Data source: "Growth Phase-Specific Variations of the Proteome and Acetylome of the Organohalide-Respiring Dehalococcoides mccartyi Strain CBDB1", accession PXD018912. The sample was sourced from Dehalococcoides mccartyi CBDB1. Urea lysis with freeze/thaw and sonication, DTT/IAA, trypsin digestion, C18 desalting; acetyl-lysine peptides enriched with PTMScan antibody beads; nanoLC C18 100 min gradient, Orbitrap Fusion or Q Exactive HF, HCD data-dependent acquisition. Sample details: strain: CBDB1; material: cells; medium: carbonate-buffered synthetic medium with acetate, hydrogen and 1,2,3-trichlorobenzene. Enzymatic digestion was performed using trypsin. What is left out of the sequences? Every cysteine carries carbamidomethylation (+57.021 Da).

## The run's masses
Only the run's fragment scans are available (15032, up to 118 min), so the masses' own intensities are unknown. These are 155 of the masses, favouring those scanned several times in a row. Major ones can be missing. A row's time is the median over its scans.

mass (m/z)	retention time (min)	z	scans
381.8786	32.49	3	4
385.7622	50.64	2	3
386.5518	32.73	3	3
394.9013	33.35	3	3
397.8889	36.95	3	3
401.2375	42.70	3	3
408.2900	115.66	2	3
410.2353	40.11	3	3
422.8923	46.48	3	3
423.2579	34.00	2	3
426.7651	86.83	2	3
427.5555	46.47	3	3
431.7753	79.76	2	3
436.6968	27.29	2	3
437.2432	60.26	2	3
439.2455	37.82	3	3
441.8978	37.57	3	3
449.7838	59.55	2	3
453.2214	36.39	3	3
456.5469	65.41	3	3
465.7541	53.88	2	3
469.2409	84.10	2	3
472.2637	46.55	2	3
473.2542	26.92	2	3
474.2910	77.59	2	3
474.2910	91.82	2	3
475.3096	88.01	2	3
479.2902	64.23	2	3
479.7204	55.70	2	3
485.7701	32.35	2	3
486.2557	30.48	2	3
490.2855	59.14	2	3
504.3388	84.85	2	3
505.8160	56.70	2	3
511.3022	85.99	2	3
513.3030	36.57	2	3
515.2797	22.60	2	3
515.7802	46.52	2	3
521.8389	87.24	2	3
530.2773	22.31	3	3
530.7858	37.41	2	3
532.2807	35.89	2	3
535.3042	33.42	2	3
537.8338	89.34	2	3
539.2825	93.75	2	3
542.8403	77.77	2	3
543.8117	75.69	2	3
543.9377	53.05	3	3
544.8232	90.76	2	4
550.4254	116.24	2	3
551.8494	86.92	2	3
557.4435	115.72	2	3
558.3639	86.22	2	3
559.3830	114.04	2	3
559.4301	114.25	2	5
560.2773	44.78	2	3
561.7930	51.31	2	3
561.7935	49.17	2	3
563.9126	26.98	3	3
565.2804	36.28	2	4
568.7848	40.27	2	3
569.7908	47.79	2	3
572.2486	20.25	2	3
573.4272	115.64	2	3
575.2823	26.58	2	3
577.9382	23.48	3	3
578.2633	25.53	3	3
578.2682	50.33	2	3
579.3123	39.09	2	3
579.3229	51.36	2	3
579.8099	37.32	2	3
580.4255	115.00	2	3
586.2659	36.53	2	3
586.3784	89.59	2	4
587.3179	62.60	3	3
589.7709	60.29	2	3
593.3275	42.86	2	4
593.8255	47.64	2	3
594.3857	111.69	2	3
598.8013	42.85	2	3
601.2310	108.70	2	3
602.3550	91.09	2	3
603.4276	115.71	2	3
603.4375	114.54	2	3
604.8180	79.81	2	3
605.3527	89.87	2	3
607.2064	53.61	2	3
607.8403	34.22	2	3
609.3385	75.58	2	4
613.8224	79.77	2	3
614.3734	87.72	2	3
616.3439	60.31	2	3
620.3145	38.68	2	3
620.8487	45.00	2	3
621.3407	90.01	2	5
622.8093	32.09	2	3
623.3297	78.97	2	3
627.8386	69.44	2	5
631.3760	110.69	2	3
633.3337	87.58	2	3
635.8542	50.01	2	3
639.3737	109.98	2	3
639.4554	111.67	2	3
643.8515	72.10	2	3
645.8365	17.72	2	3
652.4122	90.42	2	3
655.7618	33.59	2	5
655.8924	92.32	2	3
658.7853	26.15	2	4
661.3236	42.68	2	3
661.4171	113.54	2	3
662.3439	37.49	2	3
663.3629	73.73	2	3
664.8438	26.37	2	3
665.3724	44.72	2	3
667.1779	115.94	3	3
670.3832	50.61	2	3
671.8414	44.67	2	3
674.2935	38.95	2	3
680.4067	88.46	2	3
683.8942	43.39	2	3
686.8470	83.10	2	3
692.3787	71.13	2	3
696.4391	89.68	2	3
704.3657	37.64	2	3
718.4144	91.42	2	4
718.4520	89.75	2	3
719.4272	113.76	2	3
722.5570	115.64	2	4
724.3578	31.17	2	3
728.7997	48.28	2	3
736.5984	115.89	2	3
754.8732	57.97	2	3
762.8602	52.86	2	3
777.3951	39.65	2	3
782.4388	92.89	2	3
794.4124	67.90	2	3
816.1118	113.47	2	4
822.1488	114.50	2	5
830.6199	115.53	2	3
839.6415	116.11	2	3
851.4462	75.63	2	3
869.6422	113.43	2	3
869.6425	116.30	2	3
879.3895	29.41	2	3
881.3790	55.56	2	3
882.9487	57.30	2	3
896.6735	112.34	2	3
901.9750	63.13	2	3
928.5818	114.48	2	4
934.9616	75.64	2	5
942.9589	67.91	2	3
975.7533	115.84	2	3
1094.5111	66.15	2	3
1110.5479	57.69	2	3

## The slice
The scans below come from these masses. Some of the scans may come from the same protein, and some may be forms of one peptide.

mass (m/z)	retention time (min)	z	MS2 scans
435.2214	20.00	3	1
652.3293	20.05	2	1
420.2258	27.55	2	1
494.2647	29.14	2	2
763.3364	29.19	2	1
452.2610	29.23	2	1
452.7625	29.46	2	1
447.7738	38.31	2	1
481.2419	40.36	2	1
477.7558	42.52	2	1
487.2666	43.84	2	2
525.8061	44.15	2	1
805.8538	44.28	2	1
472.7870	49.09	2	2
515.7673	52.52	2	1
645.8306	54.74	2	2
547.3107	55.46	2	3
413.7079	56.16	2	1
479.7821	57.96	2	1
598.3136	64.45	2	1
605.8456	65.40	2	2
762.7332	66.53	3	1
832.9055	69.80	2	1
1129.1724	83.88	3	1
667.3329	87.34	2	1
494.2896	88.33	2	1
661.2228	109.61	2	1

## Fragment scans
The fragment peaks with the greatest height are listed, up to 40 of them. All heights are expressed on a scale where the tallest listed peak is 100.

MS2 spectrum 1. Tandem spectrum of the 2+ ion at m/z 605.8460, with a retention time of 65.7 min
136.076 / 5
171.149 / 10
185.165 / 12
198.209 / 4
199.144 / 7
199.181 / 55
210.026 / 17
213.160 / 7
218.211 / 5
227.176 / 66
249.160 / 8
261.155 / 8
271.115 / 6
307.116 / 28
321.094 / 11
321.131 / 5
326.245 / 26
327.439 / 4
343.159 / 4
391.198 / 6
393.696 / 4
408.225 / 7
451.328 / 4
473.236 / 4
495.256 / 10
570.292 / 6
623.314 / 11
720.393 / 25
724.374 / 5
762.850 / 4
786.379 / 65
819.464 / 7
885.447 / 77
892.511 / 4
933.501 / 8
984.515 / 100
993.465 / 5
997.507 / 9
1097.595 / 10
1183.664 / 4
Sequences that fit:
1) ILVVYQSFGGK (99%)
Source protein: Flavodoxin (cbdbA1610, A0A916KNH8)
Peaks accounted for:
Imm-Y: 136.076
internal-VV-CO: 171.149
internal-LV-CO: 185.165
internal-VV: 199.144
a2: 199.181
internal-LV: 213.160
b2: 227.176
y3: 261.155
b3: 326.245
y4-NH3: 391.198
y7²⁺: 393.696
y4: 408.225
y5: 495.256
y6: 623.314
y7: 786.379
y8: 885.447
b8-NH3: 933.501
y9: 984.515
y10: 1097.595

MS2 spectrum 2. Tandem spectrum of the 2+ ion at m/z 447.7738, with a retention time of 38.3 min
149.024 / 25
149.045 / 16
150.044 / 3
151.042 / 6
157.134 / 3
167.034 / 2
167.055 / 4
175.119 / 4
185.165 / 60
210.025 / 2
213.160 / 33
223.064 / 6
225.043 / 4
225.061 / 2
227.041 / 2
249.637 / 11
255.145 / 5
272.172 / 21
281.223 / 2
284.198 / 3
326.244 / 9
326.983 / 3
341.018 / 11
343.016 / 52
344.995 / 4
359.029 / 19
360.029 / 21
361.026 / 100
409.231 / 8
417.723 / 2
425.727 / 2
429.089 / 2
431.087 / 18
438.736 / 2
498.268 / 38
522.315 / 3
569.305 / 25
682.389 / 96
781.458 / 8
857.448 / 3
Sequences that fit:
1) IVLAPEPR (99%)
Source protein: Quinolinate synthase (nadA, Q3ZW59)
Peaks accounted for:
y1: 175.119
a2: 185.165
b2: 213.160
y4²⁺: 249.637
y2-NH3: 255.145
y2: 272.172
internal-VLA: 284.198
b3: 326.244
y4: 498.268
y5: 569.305
y6: 682.389
y7: 781.458

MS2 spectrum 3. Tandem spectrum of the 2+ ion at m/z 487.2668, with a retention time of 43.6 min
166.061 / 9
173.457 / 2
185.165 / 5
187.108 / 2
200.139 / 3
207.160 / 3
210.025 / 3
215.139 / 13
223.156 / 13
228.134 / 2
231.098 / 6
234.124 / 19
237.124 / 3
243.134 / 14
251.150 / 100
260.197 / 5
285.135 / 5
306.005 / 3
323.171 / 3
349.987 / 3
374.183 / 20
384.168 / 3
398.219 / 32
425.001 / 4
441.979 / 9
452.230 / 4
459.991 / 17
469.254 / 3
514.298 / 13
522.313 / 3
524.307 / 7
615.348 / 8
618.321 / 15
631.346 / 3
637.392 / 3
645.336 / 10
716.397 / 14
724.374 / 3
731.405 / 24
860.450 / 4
Sequences that fit:
1) IEISELNR (50%)
Source protein: Keratin, type II cytoskeletal 1 (KRT1, P04264, Homo sapiens) (or a close relative), a common contaminant, if the peptide is right
Peaks accounted for:
a2: 215.139
b2: 243.134
y5: 618.321
y6: 731.405
y7: 860.450

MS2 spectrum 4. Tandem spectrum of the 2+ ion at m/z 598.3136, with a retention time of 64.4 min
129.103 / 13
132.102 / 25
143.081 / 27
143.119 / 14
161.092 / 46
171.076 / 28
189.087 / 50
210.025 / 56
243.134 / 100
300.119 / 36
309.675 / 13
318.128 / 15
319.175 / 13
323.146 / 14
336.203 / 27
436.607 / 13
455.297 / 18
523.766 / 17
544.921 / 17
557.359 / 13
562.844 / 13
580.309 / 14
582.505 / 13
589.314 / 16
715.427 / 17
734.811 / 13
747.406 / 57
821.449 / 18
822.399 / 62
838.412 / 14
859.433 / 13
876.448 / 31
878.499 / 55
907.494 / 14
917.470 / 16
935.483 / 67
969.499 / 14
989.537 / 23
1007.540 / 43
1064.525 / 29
Sequences that fit:
1) STEYKVNLEL (99%)
Source protein: Acetyl-CoA synthetase (cbdbA1077, A0A916KMQ7)
Peaks accounted for:
y1: 132.102
a2: 161.092
b2-H2O: 171.076
b2: 189.087
y2-H2O: 243.134
b3-H2O: 300.119
b3: 318.128
internal-KVNL: 455.297
b9-H2O²⁺: 523.766
precursor-H2O²⁺: 589.314
y6: 715.427
b7: 822.399
y7: 878.499
a8: 907.494
b8-H2O: 917.470
b8: 935.483
y8-H2O: 989.537
y8: 1007.540
b9: 1064.525

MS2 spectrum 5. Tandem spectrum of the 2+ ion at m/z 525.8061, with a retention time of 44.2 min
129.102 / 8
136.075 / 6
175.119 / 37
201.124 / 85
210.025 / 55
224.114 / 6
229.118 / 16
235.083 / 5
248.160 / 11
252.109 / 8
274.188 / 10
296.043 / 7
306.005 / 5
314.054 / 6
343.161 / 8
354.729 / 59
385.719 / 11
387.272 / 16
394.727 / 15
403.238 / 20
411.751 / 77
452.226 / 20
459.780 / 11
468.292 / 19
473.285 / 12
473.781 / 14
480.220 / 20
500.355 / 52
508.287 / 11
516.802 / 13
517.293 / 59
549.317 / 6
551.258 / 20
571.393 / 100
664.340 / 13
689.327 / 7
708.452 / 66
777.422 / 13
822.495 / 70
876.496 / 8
Sequences that fit:
1) DINHALLVR (99%)
Source protein: Acetyl-CoA synthetase (cbdbA1077, A0A916KMQ7)
Peaks accounted for:
y1: 175.119
a2: 201.124
internal-NH-CO: 224.114
b2: 229.118
internal-NH: 252.109
y2: 274.188
b3: 343.161
y6²⁺: 354.729
y3: 387.272
y7-NH3²⁺: 403.238
y7²⁺: 411.751
a4: 452.226
y8-NH3²⁺: 459.780
y8²⁺: 468.292
b4: 480.220
y4: 500.355
precursor-H2O²⁺: 516.802
precursor-NH3²⁺: 517.293
b5: 551.258
y5: 571.393
b6: 664.340
y6: 708.452
b7: 777.422
y7: 822.495
b8: 876.496

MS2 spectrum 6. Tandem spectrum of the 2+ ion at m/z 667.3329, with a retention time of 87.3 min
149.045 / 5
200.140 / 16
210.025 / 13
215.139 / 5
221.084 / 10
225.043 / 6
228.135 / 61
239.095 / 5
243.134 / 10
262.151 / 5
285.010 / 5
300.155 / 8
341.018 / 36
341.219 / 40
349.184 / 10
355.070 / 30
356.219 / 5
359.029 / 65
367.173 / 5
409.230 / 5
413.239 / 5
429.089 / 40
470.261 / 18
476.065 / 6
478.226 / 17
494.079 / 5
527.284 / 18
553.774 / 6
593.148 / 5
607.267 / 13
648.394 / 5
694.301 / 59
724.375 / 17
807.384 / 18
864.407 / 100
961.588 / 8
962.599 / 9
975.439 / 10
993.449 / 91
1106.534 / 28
Sequences that fit:
1) [Carbamyl]-ALLEGLSEESSR (90%)
Source protein: Acetyl-CoA synthetase (cbdbA1077, A0A916KMQ7)
Peaks accounted for:
a2: 200.140
internal-LE-CO: 215.139
b2: 228.135
internal-LE: 243.134
y2: 262.151
internal-LEG: 300.155
b3: 341.219
y3: 349.184
internal-LLE: 356.219
internal-LLEG: 413.239
b4: 470.261
y4: 478.226
b5: 527.284
y10²⁺: 553.774
y5: 607.267
y6: 694.301
y7: 807.384
y8: 864.407
y9-H2O: 975.439
y9: 993.449
y10: 1106.534

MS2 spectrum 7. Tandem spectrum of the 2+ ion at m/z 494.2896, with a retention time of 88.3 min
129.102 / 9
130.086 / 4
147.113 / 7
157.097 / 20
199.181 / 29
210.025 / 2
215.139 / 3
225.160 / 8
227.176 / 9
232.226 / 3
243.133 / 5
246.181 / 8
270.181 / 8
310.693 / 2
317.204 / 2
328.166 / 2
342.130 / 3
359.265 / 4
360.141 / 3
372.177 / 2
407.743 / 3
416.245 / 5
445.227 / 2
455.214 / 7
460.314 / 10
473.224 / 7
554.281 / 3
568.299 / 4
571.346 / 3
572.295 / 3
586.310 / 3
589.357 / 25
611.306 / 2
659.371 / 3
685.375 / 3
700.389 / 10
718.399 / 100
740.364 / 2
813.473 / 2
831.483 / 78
Sequences that fit:
1) [Carbamyl]-LLEETLVK (80%)
Source protein: Acetyl-CoA synthetase (cbdbA1077, A0A916KMQ7), if the peptide is right
Peaks accounted for:
a1: 129.102
y1-NH3: 130.086
y1: 147.113
b1: 157.097
internal-TL: 215.139
internal-LE: 243.133
y2: 246.181
b2: 270.181
internal-EET-H2O: 342.130
y3: 359.265
internal-EET: 360.141
internal-LEE: 372.177
y7²⁺: 416.245
y4: 460.314
internal-LEET: 473.224
y5-H2O: 571.346
y5: 589.357
b5-H2O: 611.306
y6-H2O: 700.389
y6: 718.399
y7-H2O: 813.473
y7: 831.483

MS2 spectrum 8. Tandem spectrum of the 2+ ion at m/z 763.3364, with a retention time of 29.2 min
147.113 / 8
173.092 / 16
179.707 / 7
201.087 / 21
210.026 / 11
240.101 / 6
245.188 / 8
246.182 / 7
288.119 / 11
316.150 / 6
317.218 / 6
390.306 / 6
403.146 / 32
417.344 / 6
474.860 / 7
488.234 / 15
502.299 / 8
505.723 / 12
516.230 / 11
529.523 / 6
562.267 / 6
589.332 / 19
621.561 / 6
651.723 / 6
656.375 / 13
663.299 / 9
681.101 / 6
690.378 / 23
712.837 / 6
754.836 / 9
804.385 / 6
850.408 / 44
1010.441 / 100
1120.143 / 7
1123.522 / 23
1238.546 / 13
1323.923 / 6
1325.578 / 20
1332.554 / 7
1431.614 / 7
Sequences that fit:
1) AESDICCTSANAVK (99%)
Source protein: Quinolinate synthase (nadA, Q3ZW59)
Peaks accounted for:
y1: 147.113
a2: 173.092
b2: 201.087
y2: 246.182
b3: 288.119
internal-SDI: 316.150
y3: 317.218
b4: 403.146
a5: 488.234
y5: 502.299
y9²⁺: 505.723
b5: 516.230
y10²⁺: 562.267
y6: 589.332
y12²⁺: 663.299
y7: 690.378
y8: 850.408
y9: 1010.441
y10: 1123.522
y11: 1238.546
y12: 1325.578

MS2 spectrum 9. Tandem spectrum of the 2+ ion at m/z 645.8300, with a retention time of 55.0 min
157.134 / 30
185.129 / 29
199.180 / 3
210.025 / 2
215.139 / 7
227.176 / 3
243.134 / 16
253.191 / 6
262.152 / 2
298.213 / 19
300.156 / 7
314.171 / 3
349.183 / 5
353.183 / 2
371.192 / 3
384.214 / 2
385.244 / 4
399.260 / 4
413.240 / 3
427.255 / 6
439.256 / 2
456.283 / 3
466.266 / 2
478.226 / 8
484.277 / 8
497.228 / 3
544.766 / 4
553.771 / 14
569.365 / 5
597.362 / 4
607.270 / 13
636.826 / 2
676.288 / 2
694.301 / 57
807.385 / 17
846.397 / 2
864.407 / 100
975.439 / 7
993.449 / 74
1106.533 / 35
Relative to scan 6, the neutral mass is about 43.01 Da lighter. Recurring here: scan 6's y4, y5, y6, y7, y8, y9, y10 and y10²⁺. Moved by the same mass: that scan's b2 to 185.129, b3 to 298.213, b4 to 427.255, b5 to 484.277.
Sequences that fit:
1) ALLEGLSEESSR (99%)
Source protein: Acetyl-CoA synthetase (cbdbA1077, A0A916KMQ7)
Peaks accounted for:
a2: 157.134
b2: 185.129
internal-LL-CO: 199.180
internal-LE-CO: 215.139
internal-LL: 227.176
internal-LE: 243.134
y2: 262.152
b3: 298.213
internal-LEG: 300.156
y3: 349.183
a4: 399.260
internal-LLEG: 413.240
b4: 427.255
a5: 456.283
b5-H2O: 466.266
y4: 478.226
b5: 484.277
y9²⁺: 497.228
y10-H2O²⁺: 544.766
y10²⁺: 553.771
a6: 569.365
b6: 597.362
y5: 607.270
precursor-H2O²⁺: 636.826
y6-H2O: 676.288
y6: 694.301
y7: 807.385
y8-H2O: 846.397
y8: 864.407
y9-H2O: 975.439
y9: 993.449
y10: 1106.533

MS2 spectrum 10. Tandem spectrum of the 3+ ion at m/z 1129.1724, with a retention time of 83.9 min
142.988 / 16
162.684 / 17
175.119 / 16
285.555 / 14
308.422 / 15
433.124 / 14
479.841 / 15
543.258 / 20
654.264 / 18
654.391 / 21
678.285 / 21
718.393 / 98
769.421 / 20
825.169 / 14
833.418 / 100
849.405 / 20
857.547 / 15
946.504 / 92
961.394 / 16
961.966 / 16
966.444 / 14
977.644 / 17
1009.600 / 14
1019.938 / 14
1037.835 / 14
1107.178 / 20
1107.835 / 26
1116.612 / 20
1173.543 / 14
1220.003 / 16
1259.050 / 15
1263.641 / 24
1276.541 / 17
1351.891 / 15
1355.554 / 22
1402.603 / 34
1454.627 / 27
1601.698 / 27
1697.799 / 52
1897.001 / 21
Sequences that fit: not identified

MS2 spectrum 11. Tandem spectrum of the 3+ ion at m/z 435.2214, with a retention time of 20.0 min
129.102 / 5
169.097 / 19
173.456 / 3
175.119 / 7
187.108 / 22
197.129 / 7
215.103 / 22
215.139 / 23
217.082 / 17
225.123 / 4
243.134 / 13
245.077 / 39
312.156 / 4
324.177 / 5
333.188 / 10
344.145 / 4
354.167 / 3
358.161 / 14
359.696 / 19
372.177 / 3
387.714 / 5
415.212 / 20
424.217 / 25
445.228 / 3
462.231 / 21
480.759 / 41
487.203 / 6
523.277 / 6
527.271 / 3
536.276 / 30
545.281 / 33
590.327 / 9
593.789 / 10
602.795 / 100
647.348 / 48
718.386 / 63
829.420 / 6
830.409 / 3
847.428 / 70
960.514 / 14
Sequences that fit:
1) VDEIEAGKESAR (99%)
Source protein: Flavodoxin (cbdbA1610, A0A916KNH8)
Peaks accounted for:
y1: 175.119
a2: 187.108
b2: 215.103
internal-EI-CO: 215.139
internal-ES: 217.082
internal-EI-H2O: 225.123
internal-EI: 243.134
internal-DE: 245.077
y6²⁺: 324.177
y3: 333.188
b3: 344.145
internal-EIE-H2O: 354.167
internal-DEI: 358.161
y7²⁺: 359.696
internal-EIE: 372.177
y8-H2O²⁺: 415.212
y8²⁺: 424.217
y4: 462.231
y9²⁺: 480.759
internal-DEIE: 487.203
y10-H2O²⁺: 536.276
y10²⁺: 545.281
y5: 590.327
y11-H2O²⁺: 593.789
y11²⁺: 602.795
y6: 647.348
y7: 718.386
y8-H2O: 829.420
y8-NH3: 830.409
y8: 847.428
y9: 960.514

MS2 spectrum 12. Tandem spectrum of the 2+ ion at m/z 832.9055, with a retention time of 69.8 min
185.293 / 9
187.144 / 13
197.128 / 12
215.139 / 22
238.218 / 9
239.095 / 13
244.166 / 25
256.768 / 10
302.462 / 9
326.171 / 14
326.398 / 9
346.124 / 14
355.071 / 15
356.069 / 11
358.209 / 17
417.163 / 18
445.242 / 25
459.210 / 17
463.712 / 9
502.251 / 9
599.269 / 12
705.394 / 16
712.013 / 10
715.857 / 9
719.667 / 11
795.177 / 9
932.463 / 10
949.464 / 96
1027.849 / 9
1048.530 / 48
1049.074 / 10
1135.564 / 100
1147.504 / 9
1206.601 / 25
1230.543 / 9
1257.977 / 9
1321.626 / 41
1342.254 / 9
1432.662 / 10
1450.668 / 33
Sequences that fit:
1) LTEDASVDEFLSNPK (99%)
Source protein: ATP synthase subunit delta (atpH, Q3ZZU0)
Peaks accounted for:
a2: 187.144
b2-H2O: 197.128
b2: 215.139
y2: 244.166
b3-H2O: 326.171
internal-TED: 346.124
y3: 358.209
internal-TEDA: 417.163
y4: 445.242
b4: 459.210
b6-H2O: 599.269
y6: 705.394
y8: 949.464
y9: 1048.530
y10: 1135.564
y11: 1206.601
y12: 1321.626
y13-H2O: 1432.662
y13: 1450.668

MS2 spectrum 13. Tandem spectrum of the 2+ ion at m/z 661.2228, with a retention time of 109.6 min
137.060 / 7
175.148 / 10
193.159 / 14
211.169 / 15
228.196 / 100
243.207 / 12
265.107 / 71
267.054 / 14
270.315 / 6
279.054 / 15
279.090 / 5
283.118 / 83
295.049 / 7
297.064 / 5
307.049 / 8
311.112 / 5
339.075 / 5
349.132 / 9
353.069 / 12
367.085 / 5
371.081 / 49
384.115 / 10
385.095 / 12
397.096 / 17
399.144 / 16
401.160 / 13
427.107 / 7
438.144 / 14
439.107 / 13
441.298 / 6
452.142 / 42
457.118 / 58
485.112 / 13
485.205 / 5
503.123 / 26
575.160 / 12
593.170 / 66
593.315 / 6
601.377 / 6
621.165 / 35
Sequences that fit: no peptide assigned

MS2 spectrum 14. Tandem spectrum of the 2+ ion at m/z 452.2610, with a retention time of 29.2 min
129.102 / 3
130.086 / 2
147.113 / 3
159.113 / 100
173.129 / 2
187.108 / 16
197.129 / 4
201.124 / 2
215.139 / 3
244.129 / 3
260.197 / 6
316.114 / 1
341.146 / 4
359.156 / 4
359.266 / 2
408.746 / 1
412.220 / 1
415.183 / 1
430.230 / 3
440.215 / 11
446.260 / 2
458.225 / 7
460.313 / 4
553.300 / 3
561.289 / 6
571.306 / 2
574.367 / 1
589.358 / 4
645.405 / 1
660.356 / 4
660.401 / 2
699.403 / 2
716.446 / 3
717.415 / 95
Sequences that fit:
1) SVGAETVIK (99%)
Source protein: Flavodoxin (cbdbA1610, A0A916KNH8)
Peaks accounted for:
y1-H2O: 129.102
y1-NH3: 130.086
y1: 147.113
a2: 159.113
internal-TV-CO: 173.129
b2: 187.108
internal-TV: 201.124
b3: 244.129
y2: 260.197
internal-GAET: 359.156
y3: 359.266
y8²⁺: 408.746
y4: 460.313
y5: 589.358
y7-H2O: 699.403
y7: 717.415

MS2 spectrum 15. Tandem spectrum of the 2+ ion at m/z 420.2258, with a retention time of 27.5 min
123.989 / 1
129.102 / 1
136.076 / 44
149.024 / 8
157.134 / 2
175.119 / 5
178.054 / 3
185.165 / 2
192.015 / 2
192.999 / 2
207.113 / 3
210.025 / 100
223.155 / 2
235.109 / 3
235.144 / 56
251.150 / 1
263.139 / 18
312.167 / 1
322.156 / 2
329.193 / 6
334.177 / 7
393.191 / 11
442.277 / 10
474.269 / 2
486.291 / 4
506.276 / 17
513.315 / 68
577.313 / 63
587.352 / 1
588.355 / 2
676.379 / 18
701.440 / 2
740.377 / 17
Sequences that fit:
1) VYAIAM[Oxidation]R (99%)
Source protein: ATP synthase subunit delta (atpH, Q3ZZU0)
Peaks accounted for:
Imm-Y: 136.076
y1: 175.119
internal-YA-CO: 207.113
internal-YA: 235.109
a2: 235.144
b2: 263.139
y2: 322.156
y3-CH4SO: 329.193
b3: 334.177
y3: 393.191
y4-CH4SO: 442.277
y4: 506.276
y5-CH4SO: 513.315
y5: 577.313
y6-CH4SO: 676.379
y6: 740.377

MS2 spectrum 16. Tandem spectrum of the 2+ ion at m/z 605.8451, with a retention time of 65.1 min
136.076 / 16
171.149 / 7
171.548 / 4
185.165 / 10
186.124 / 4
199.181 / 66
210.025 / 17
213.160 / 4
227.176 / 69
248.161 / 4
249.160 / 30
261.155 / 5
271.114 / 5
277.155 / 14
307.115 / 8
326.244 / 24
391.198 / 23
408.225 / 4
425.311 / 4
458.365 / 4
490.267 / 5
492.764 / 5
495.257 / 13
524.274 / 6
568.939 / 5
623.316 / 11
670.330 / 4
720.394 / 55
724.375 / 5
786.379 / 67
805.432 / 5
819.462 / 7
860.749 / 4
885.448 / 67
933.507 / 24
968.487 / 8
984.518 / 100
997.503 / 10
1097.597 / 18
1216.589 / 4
Same precursor as scan 1. Recurring here: that scan's y3, y4, y5, y6, y7, y8, y9 and y10.
Sequences that fit:
1) ILVVYQSFGGK (99%)
Source protein: Flavodoxin (cbdbA1610, A0A916KNH8)
Peaks accounted for:
Imm-Y: 136.076
internal-LV-CO: 185.165
y2-H2O: 186.124
a2: 199.181
internal-LV: 213.160
b2: 227.176
y3: 261.155
b3: 326.244
y4-NH3: 391.198
y4: 408.225
b4: 425.311
internal-VVYQ: 490.267
y9²⁺: 492.764
y5: 495.257
y6: 623.316
y7: 786.379
y8: 885.448
b8-NH3: 933.507
y9: 984.518
y10: 1097.597

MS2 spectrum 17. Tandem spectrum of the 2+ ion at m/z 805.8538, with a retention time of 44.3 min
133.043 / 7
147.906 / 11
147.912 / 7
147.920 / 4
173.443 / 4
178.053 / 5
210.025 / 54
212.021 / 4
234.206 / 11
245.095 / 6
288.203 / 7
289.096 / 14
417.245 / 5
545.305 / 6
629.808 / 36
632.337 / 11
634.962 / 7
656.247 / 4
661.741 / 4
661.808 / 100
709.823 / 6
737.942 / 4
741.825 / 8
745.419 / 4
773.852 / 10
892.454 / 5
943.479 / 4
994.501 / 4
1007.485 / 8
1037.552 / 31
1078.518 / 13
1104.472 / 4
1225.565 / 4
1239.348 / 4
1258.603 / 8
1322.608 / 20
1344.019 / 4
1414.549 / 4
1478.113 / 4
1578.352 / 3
Sequences that fit:
1) AGCPM[Oxidation]ADM[Oxidation]ISGAELR (99%)
Source protein: Quinolinate synthase (nadA, Q3ZW59)
Peaks accounted for:
Imm-C(cam): 133.043
internal-PM[Oxidation]: 245.095
y2: 288.203
b3: 289.096
y3: 417.245
y5: 545.305
y12-CH4SO²⁺: 629.808
y6: 632.337
y12²⁺: 661.808
y13-CH4SO²⁺: 709.823
y13²⁺: 741.825
y7: 745.419
precursor-CH4SO²⁺: 773.852
y8: 892.454
y9-CH4SO: 943.479
y9: 1007.485
y10: 1078.518
y11: 1225.565
y12-CH4SO: 1258.603
y12: 1322.608

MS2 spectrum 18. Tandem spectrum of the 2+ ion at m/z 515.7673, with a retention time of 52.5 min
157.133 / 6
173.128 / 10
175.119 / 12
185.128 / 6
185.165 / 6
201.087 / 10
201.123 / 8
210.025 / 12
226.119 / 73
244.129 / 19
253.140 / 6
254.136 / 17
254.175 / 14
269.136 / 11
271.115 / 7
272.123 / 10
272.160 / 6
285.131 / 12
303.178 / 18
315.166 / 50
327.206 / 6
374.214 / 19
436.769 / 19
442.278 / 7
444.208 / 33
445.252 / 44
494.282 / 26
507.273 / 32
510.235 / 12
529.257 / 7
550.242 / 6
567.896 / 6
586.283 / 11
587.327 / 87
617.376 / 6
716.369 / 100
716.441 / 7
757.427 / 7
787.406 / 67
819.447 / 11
Sequences that fit:
1) [Carbamyl]-SLAEAAAAGAR (90%)
Source protein: Flavodoxin (cbdbA1610, A0A916KNH8)
Peaks accounted for:
internal-LA-CO: 157.133
y1: 175.119
internal-LA: 185.128
internal-AE: 201.087
b2-H2O: 226.119
b2: 244.129
internal-AEA: 272.123
y3: 303.178
b3: 315.166
y4: 374.214
b4: 444.208
y5: 445.252
b6: 586.283
y7: 587.327
y8: 716.369
y9: 787.406

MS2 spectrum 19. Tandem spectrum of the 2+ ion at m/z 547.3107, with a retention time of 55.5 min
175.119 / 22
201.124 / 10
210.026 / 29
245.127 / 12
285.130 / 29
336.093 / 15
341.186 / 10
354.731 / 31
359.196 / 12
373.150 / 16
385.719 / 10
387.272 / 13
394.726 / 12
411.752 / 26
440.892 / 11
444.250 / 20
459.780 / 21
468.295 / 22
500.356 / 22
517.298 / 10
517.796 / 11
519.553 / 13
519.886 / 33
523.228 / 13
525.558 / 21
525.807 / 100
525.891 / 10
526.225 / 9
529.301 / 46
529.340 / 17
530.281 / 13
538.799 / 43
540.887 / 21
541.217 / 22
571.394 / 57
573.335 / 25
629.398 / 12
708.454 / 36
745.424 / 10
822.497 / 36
Against scan 5, this peptide measures about 43.01 Da heavier. The peaks in common include scan 5's y3, y4, y5, y6, y6²⁺, y7, y7²⁺ and y8²⁺. Shifted by that mass: scan 5's b4 to 523.228.
Sequences that fit:
1) [Carbamyl]-DINHALLVR (85%)
Source protein: Acetyl-CoA synthetase (cbdbA1077, A0A916KMQ7)
Peaks accounted for:
y1: 175.119
y6²⁺: 354.731
y3: 387.272
y7²⁺: 411.752
y8-NH3²⁺: 459.780
y8²⁺: 468.295
y4: 500.356
b4: 523.228
precursor-NH3²⁺: 538.799
y5: 571.394
y6: 708.454
y7: 822.497

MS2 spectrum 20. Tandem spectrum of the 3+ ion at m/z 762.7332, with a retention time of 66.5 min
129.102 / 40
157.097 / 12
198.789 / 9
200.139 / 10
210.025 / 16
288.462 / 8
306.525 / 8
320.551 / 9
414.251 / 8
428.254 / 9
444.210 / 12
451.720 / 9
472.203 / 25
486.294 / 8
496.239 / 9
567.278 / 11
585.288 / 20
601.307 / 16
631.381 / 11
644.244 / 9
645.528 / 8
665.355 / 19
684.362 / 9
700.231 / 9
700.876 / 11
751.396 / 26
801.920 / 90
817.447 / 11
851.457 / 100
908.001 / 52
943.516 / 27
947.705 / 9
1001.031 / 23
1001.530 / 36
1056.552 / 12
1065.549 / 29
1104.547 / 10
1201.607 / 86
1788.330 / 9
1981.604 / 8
Sequences that fit:
1) GVEDAIVTTAKPASEADTEIIR (99%)
Source protein: ATP synthase subunit delta (atpH, Q3ZZU0)
Peaks accounted for:
a2: 129.102
b2: 157.097
internal-AK: 200.139
a5: 444.210
b5: 472.203
b6-H2O: 567.278
b6: 585.288
y11²⁺: 601.307
y5: 631.381
y12²⁺: 665.355
b7: 684.362
y13²⁺: 700.876
y14²⁺: 751.396
y15²⁺: 801.920
y7: 817.447
y16²⁺: 851.457
y17²⁺: 908.001
y18²⁺: 943.516
y19²⁺: 1001.031
y19²⁺ iso1: 1001.530
b21²⁺: 1056.552
y20²⁺: 1065.549
y10: 1104.547
y11: 1201.607

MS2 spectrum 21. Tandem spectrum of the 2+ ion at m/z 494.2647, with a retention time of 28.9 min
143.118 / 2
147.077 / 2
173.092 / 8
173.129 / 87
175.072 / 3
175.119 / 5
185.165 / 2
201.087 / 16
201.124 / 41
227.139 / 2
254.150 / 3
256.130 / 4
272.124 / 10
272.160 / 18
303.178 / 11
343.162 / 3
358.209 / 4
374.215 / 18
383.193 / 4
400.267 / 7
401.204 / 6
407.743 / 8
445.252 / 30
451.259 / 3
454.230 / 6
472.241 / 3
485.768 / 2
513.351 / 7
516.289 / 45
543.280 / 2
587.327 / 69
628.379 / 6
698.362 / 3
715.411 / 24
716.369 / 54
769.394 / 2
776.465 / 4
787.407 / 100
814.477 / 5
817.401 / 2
Compared with scan 18, this peptide measures about 43.01 Da lighter. Shared peaks include that scan's y1, y3, y4, y5, y7, y8 and y9. Shifted by that mass: scan 18's b2 to 201.124, b3 to 272.160, b4 to 401.204, b6 to 543.280.
Sequences that fit:
1) SLAEAAAAGAR (99%)
Source protein: Flavodoxin (cbdbA1610, A0A916KNH8)
Peaks accounted for:
internal-AE-CO: 173.092
a2: 173.129
y1: 175.119
internal-AE: 201.087
b2: 201.124
b3-H2O: 254.150
internal-AEA: 272.124
b3: 272.160
y3: 303.178
internal-AEAA: 343.162
y4: 374.215
b4-H2O: 383.193
b4: 401.204
y5: 445.252
b5-H2O: 454.230
b5: 472.241
y6: 516.289
b6: 543.280
y7: 587.327
y8-H2O: 698.362
y8: 716.369
y9-H2O: 769.394
y9: 787.407

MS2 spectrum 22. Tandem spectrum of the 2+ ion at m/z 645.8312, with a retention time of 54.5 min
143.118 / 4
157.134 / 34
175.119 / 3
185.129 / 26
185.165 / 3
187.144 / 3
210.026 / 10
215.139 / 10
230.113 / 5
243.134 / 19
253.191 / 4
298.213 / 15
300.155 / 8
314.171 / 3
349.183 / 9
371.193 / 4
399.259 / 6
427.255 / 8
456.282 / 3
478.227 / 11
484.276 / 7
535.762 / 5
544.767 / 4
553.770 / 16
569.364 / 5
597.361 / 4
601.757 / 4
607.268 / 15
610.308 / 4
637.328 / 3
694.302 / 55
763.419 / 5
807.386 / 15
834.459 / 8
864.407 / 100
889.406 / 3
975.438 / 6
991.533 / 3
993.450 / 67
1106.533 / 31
The same precursor as scan 9. The peaks in common include that scan's y4, y5, y6, y7, y8, y9, y10 and y10²⁺.
Sequences that fit:
1) ALLEGLSEESSR (99%)
Source protein: Acetyl-CoA synthetase (cbdbA1077, A0A916KMQ7)
Peaks accounted for:
a2: 157.134
y1: 175.119
b2: 185.129
internal-LE-CO: 215.139
internal-LE: 243.134
b3: 298.213
internal-LEG: 300.155
y3: 349.183
a4: 399.259
b4: 427.255
a5: 456.282
y4: 478.227
b5: 484.276
y10-H2O²⁺: 544.767
y10²⁺: 553.770
a6: 569.364
b6: 597.361
y5: 607.268
y11²⁺: 610.308
y6: 694.302
y7: 807.386
y8: 864.407
y9-H2O: 975.438
y9: 993.450
y10: 1106.533

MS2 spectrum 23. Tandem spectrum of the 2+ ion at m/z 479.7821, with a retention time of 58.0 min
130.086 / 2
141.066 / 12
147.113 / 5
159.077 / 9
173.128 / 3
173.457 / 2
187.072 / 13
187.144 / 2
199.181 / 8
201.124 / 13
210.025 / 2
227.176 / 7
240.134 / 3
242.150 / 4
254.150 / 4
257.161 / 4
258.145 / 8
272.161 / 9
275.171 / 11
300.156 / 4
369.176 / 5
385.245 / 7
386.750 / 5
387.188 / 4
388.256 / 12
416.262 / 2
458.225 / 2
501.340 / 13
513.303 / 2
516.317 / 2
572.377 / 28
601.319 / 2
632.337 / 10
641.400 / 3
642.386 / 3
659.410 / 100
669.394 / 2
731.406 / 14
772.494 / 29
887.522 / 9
Sequences that fit:
1) ADISALLQK (99%)
Source protein: Ribosome-binding factor A (rbfA, Q3ZXU4)
Peaks accounted for:
y1-NH3: 130.086
y1: 147.113
a2: 159.077
internal-IS-CO: 173.128
b2: 187.072
internal-LL-CO: 199.181
internal-IS: 201.124
internal-LL: 227.176
internal-LQ: 242.150
y2-H2O: 257.161
y2-NH3: 258.145
a3: 272.161
y2: 275.171
b3: 300.156
b4-H2O: 369.176
internal-ISAL: 385.245
y7²⁺: 386.750
b4: 387.188
y3: 388.256
b5: 458.225
y4: 501.340
y5: 572.377
y6-H2O: 641.400
y6-NH3: 642.386
y6: 659.410
y7: 772.494
y8: 887.522

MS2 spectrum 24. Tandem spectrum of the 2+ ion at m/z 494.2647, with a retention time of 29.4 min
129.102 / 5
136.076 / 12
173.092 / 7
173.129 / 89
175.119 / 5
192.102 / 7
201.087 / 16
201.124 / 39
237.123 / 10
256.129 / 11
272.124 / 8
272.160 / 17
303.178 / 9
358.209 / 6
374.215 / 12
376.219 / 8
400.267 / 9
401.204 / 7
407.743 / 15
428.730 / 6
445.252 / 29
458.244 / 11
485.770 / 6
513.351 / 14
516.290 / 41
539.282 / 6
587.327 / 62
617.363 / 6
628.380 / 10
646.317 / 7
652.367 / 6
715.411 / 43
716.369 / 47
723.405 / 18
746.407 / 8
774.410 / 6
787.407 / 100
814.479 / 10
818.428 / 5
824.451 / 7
Same precursor as scan 21. The peaks in common include that scan's y1, y3, y4, y5, y6, y7, y8 and y9.
Sequences that fit:
1) SLAEAAAAGAR (99%)
Source protein: Flavodoxin (cbdbA1610, A0A916KNH8)
Peaks accounted for:
internal-AE-CO: 173.092
a2: 173.129
y1: 175.119
internal-AE: 201.087
b2: 201.124
internal-AEA: 272.124
b3: 272.160
y3: 303.178
y4: 374.215
b4: 401.204
y5: 445.252
y6: 516.290
y7: 587.327
y8: 716.369
y9: 787.407

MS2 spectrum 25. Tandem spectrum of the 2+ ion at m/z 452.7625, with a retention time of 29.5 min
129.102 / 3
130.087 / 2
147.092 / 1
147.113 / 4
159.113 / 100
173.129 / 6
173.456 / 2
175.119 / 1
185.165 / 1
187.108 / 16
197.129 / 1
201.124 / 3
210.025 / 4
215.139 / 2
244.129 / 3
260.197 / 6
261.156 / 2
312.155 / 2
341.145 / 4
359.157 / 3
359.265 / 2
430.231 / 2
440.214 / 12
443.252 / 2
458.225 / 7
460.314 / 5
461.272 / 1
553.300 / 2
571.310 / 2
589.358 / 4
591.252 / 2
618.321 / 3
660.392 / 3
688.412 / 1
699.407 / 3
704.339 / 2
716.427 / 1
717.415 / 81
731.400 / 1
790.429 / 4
Sequences that fit:
1) SVGAETVIK selected as M+1 (99%)
Source protein: Flavodoxin (cbdbA1610, A0A916KNH8)
Peaks accounted for:
y1-H2O: 129.102
y1-NH3: 130.087
y1: 147.113
a2: 159.113
internal-TV-CO: 173.129
b2: 187.108
internal-TV: 201.124
b3: 244.129
y2: 260.197
internal-GAET: 359.157
y3: 359.265
precursor-H2O²⁺: 443.252
y4: 460.314
y5: 589.358
y6: 660.392
y7-H2O: 699.407
y7: 717.415

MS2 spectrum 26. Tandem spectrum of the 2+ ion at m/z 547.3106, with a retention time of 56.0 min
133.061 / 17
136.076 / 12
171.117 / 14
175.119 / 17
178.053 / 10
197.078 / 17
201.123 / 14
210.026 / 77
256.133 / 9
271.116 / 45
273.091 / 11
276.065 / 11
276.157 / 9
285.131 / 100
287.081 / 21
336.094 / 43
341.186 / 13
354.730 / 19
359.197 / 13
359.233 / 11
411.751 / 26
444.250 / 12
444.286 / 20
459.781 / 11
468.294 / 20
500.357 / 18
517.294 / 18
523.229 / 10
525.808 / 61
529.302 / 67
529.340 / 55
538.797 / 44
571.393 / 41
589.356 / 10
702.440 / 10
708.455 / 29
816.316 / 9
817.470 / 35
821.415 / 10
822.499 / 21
The same precursor as scan 19. Shared peaks include that scan's y1, y4, y5, y6, y6²⁺, y7, y7²⁺ and y8²⁺.
Sequences that fit:
1) [Carbamyl]-DINHALLVR (70%)
Source protein: Acetyl-CoA synthetase (cbdbA1077, A0A916KMQ7), if the peptide is right
Peaks accounted for:
y1: 175.119
y6²⁺: 354.730
y7²⁺: 411.751
y8-NH3²⁺: 459.781
y8²⁺: 468.294
y4: 500.357
b4: 523.229
precursor-NH3²⁺: 538.797
y5: 571.393
y6: 708.455
y7: 822.499

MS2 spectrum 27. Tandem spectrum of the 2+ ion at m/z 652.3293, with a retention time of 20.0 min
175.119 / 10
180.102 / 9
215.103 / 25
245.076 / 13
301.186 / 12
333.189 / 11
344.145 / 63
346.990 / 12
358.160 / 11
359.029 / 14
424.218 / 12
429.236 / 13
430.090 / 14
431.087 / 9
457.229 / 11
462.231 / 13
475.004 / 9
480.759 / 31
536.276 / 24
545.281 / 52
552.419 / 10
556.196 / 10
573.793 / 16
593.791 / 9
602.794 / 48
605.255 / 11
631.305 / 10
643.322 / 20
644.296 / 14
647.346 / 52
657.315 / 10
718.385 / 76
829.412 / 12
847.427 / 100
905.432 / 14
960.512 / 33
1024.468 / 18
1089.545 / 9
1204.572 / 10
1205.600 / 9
The same neutral mass as scan 11, in a different charge state and at about the same time. Recurring here: that scan's y6, y7, y8, y8²⁺, y9, y9²⁺, y10²⁺ and y11²⁺.
Sequences that fit:
1) VDEIEAGKESAR (99%)
Source protein: Flavodoxin (cbdbA1610, A0A916KNH8)
Peaks accounted for:
y1: 175.119
b2: 215.103
internal-DE: 245.076
y3: 333.189
b3: 344.145
internal-DEI: 358.160
y8²⁺: 424.218
a4: 429.236
b4: 457.229
y4: 462.231
y9²⁺: 480.759
y10-H2O²⁺: 536.276
y10²⁺: 545.281
y11-H2O²⁺: 593.791
y11²⁺: 602.794
precursor-H2O²⁺: 643.322
y6: 647.346
b6: 657.315
y7: 718.385
y8-H2O: 829.412
y8: 847.427
y9: 960.512
y10: 1089.545
y11: 1204.572

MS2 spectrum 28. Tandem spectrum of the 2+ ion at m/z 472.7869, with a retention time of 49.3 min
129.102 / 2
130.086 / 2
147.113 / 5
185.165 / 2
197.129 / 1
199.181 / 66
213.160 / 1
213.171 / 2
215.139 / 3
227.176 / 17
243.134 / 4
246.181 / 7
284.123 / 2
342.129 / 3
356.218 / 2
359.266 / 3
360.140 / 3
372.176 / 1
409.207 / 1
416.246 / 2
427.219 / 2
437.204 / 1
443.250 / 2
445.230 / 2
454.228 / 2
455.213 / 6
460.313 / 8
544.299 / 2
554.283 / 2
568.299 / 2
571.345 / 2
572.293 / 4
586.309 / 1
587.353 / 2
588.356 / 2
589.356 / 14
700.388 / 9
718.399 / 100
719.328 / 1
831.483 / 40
Sequences that fit:
1) LLEETLVK (99%)
Source protein: Acetyl-CoA synthetase (cbdbA1077, A0A916KMQ7)
Peaks accounted for:
y1-H2O: 129.102
y1-NH3: 130.086
y1: 147.113
internal-LV-CO: 185.165
internal-TL-H2O: 197.129
a2: 199.181
internal-LV: 213.160
internal-TL: 215.139
b2: 227.176
internal-LE: 243.134
y2: 246.181
internal-EET-H2O: 342.129
b3: 356.218
y3: 359.266
internal-EET: 360.140
internal-LEE: 372.176
y7²⁺: 416.246
internal-ETLV: 443.250
y4: 460.313
b5-H2O: 568.299
y5-H2O: 571.345
b5: 586.309
y5: 589.356
y6-H2O: 700.388
y6: 718.399
y7: 831.483

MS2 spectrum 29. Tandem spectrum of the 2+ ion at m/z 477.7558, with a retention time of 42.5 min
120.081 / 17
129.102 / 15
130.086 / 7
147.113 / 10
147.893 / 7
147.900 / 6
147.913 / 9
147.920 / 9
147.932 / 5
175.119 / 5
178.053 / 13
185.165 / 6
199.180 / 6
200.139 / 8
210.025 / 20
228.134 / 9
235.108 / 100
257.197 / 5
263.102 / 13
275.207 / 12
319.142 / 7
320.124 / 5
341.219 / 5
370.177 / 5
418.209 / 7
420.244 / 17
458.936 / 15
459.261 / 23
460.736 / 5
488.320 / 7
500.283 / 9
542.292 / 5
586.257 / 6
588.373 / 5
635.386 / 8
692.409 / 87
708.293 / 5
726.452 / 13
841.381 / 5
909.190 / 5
Sequences that fit:
1) DFGFNVKK (95%)
Source protein: Acetyl-CoA synthetase (cbdbA1077, A0A916KMQ7)
Peaks accounted for:
Imm-F: 120.081
y1-H2O: 129.102
y1-NH3: 130.086
y1: 147.113
a2: 235.108
y2-H2O: 257.197
b2: 263.102
y2: 275.207
internal-GFN: 319.142
b3: 320.124
internal-GFNV: 418.209
y7²⁺: 420.244
y4: 488.320
y5: 635.386
y6: 692.409

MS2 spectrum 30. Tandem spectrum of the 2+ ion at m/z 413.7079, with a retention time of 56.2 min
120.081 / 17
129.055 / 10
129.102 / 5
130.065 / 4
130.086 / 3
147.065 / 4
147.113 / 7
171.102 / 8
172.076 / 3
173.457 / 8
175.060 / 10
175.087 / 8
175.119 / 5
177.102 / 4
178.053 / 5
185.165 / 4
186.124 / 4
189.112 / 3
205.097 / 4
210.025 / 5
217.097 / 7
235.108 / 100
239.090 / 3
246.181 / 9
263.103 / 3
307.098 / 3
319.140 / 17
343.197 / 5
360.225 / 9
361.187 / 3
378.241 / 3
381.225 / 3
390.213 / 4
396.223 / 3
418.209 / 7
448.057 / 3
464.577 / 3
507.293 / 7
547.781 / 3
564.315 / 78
Against scan 29, the neutral mass is about 128.10 Da lighter. Recurring here: scan 29's b2 and y1. Shifted by that mass: that scan's y4 to 360.225 (y3 here), y5 to 507.293 (y4 here), y6 to 564.315 (y5 here).
Sequences that fit:
1) DFGFNVK (90%)
Source protein: Acetyl-CoA synthetase (cbdbA1077, A0A916KMQ7)
Peaks accounted for:
Imm-F: 120.081
y1-H2O: 129.102
y1-NH3: 130.086
y1: 147.113
internal-FG-CO: 177.102
internal-FG: 205.097
a2: 235.108
y2: 246.181
b2: 263.103
internal-GFN: 319.140
y3-NH3: 343.197
y3: 360.225
internal-FNV: 361.187
internal-GFNV: 418.209
y4: 507.293
y5: 564.315

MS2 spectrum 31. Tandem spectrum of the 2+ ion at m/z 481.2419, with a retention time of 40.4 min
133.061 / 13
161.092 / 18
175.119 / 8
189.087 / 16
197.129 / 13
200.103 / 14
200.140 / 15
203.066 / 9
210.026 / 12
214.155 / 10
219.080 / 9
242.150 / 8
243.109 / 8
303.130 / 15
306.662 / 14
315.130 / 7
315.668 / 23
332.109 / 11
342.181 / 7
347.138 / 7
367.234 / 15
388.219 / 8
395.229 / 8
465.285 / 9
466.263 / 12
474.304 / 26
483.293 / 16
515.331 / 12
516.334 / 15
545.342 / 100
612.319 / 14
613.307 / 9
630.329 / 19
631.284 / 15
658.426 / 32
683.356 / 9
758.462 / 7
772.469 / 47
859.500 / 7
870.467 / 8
Sequences that fit:
1) QLGIAM[Oxidation]AQGG (90%)
Source protein: Flavodoxin (cbdbA1610, A0A916KNH8)
Peaks accounted for:
y2: 133.061
a2: 214.155
b2: 242.150
y3-H2O: 243.109
y4-NH3: 315.130
internal-M[Oxidation]AQ: 347.138
b4-NH3: 395.229
b5-H2O: 465.285
b5-NH3: 466.263
b5: 483.293
b6-H2O: 612.319
b6-NH3: 613.307
b6: 630.329
b7-H2O: 683.356
Probably co-isolated: TSNIASIVR (2+, m/z 480.78): y1 175.119, b2 189.087, b3 303.130, y4 474.304, y5 545.342, y6 658.426, y7 772.469, y8 859.500

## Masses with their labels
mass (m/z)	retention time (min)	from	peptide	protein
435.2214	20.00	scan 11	VDEIEAGKESAR	Flavodoxin (A0A916KNH8)
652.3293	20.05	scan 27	VDEIEAGKESAR	Flavodoxin (A0A916KNH8)
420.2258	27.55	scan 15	VYAIAM[Oxidation]R	atpH
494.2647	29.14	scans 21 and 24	SLAEAAAAGAR	Flavodoxin (A0A916KNH8)
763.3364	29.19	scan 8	AESDICCTSANAVK	nadA
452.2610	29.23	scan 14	SVGAETVIK	Flavodoxin (A0A916KNH8)
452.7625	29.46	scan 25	SVGAETVIK selected as M+1	Flavodoxin (A0A916KNH8)
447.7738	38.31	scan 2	IVLAPEPR	nadA
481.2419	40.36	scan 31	QLGIAM[Oxidation]AQGG	Flavodoxin (A0A916KNH8)
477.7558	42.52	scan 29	DFGFNVKK	Acetyl-CoA synthetase (A0A916KMQ7)
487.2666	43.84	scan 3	IEISELNR (only a guess)	KRT1 of Homo sapiens (or a close relative), a contaminant, if the peptide is right
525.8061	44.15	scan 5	DINHALLVR	Acetyl-CoA synthetase (A0A916KMQ7)
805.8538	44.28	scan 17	AGCPM[Oxidation]ADM[Oxidation]ISGAELR	nadA
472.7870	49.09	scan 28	LLEETLVK	Acetyl-CoA synthetase (A0A916KMQ7)
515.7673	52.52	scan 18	[Carbamyl]-SLAEAAAAGAR	Flavodoxin (A0A916KNH8)
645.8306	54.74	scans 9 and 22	ALLEGLSEESSR	Acetyl-CoA synthetase (A0A916KMQ7)
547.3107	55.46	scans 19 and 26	[Carbamyl]-DINHALLVR	Acetyl-CoA synthetase (A0A916KMQ7)
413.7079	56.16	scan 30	DFGFNVK	Acetyl-CoA synthetase (A0A916KMQ7)
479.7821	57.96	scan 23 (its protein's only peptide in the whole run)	ADISALLQK	rbfA (rests on one peptide)
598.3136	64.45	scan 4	STEYKVNLEL	Acetyl-CoA synthetase (A0A916KMQ7)
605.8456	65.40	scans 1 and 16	ILVVYQSFGGK	Flavodoxin (A0A916KNH8)
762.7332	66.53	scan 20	GVEDAIVTTAKPASEADTEIIR	atpH
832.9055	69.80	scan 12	LTEDASVDEFLSNPK	atpH
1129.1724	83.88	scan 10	no label	-
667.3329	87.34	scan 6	[Carbamyl]-ALLEGLSEESSR	Acetyl-CoA synthetase (A0A916KMQ7)
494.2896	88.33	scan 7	[Carbamyl]-LLEETLVK (uncertain)	Acetyl-CoA synthetase (A0A916KMQ7), if the peptide is right
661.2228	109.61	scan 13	no label	-

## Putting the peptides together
- Scans 1, 11, 14, 16, 18, 21, 24, 25, 27 and 31: 5 peptides of Flavodoxin (cbdbA1610, A0A916KNH8). These scans cover residues 4-14, 17-36 and 124-145 of its 145 residues.
- Scans 2, 8 and 17: 3 peptides of Quinolinate synthase (nadA, Q3ZW59). These scans cover residues 76-98 and 121-134 of its 302 residues.
- Scans 4, 5, 6, 9, 19, 22, 28, 29 and 30: 6 peptides of Acetyl-CoA synthetase (cbdbA1077, A0A916KMQ7). These scans cover residues 660-667, 753-764, 773-781, 872-879 and 882-891 of its 891 residues. Scans 7 and 26 may belong here too.
- Scans 12, 15 and 20: 3 peptides of ATP synthase subunit delta (atpH, Q3ZZU0). These scans cover residues 5-11, 39-53 and 105-126 of its 180 residues.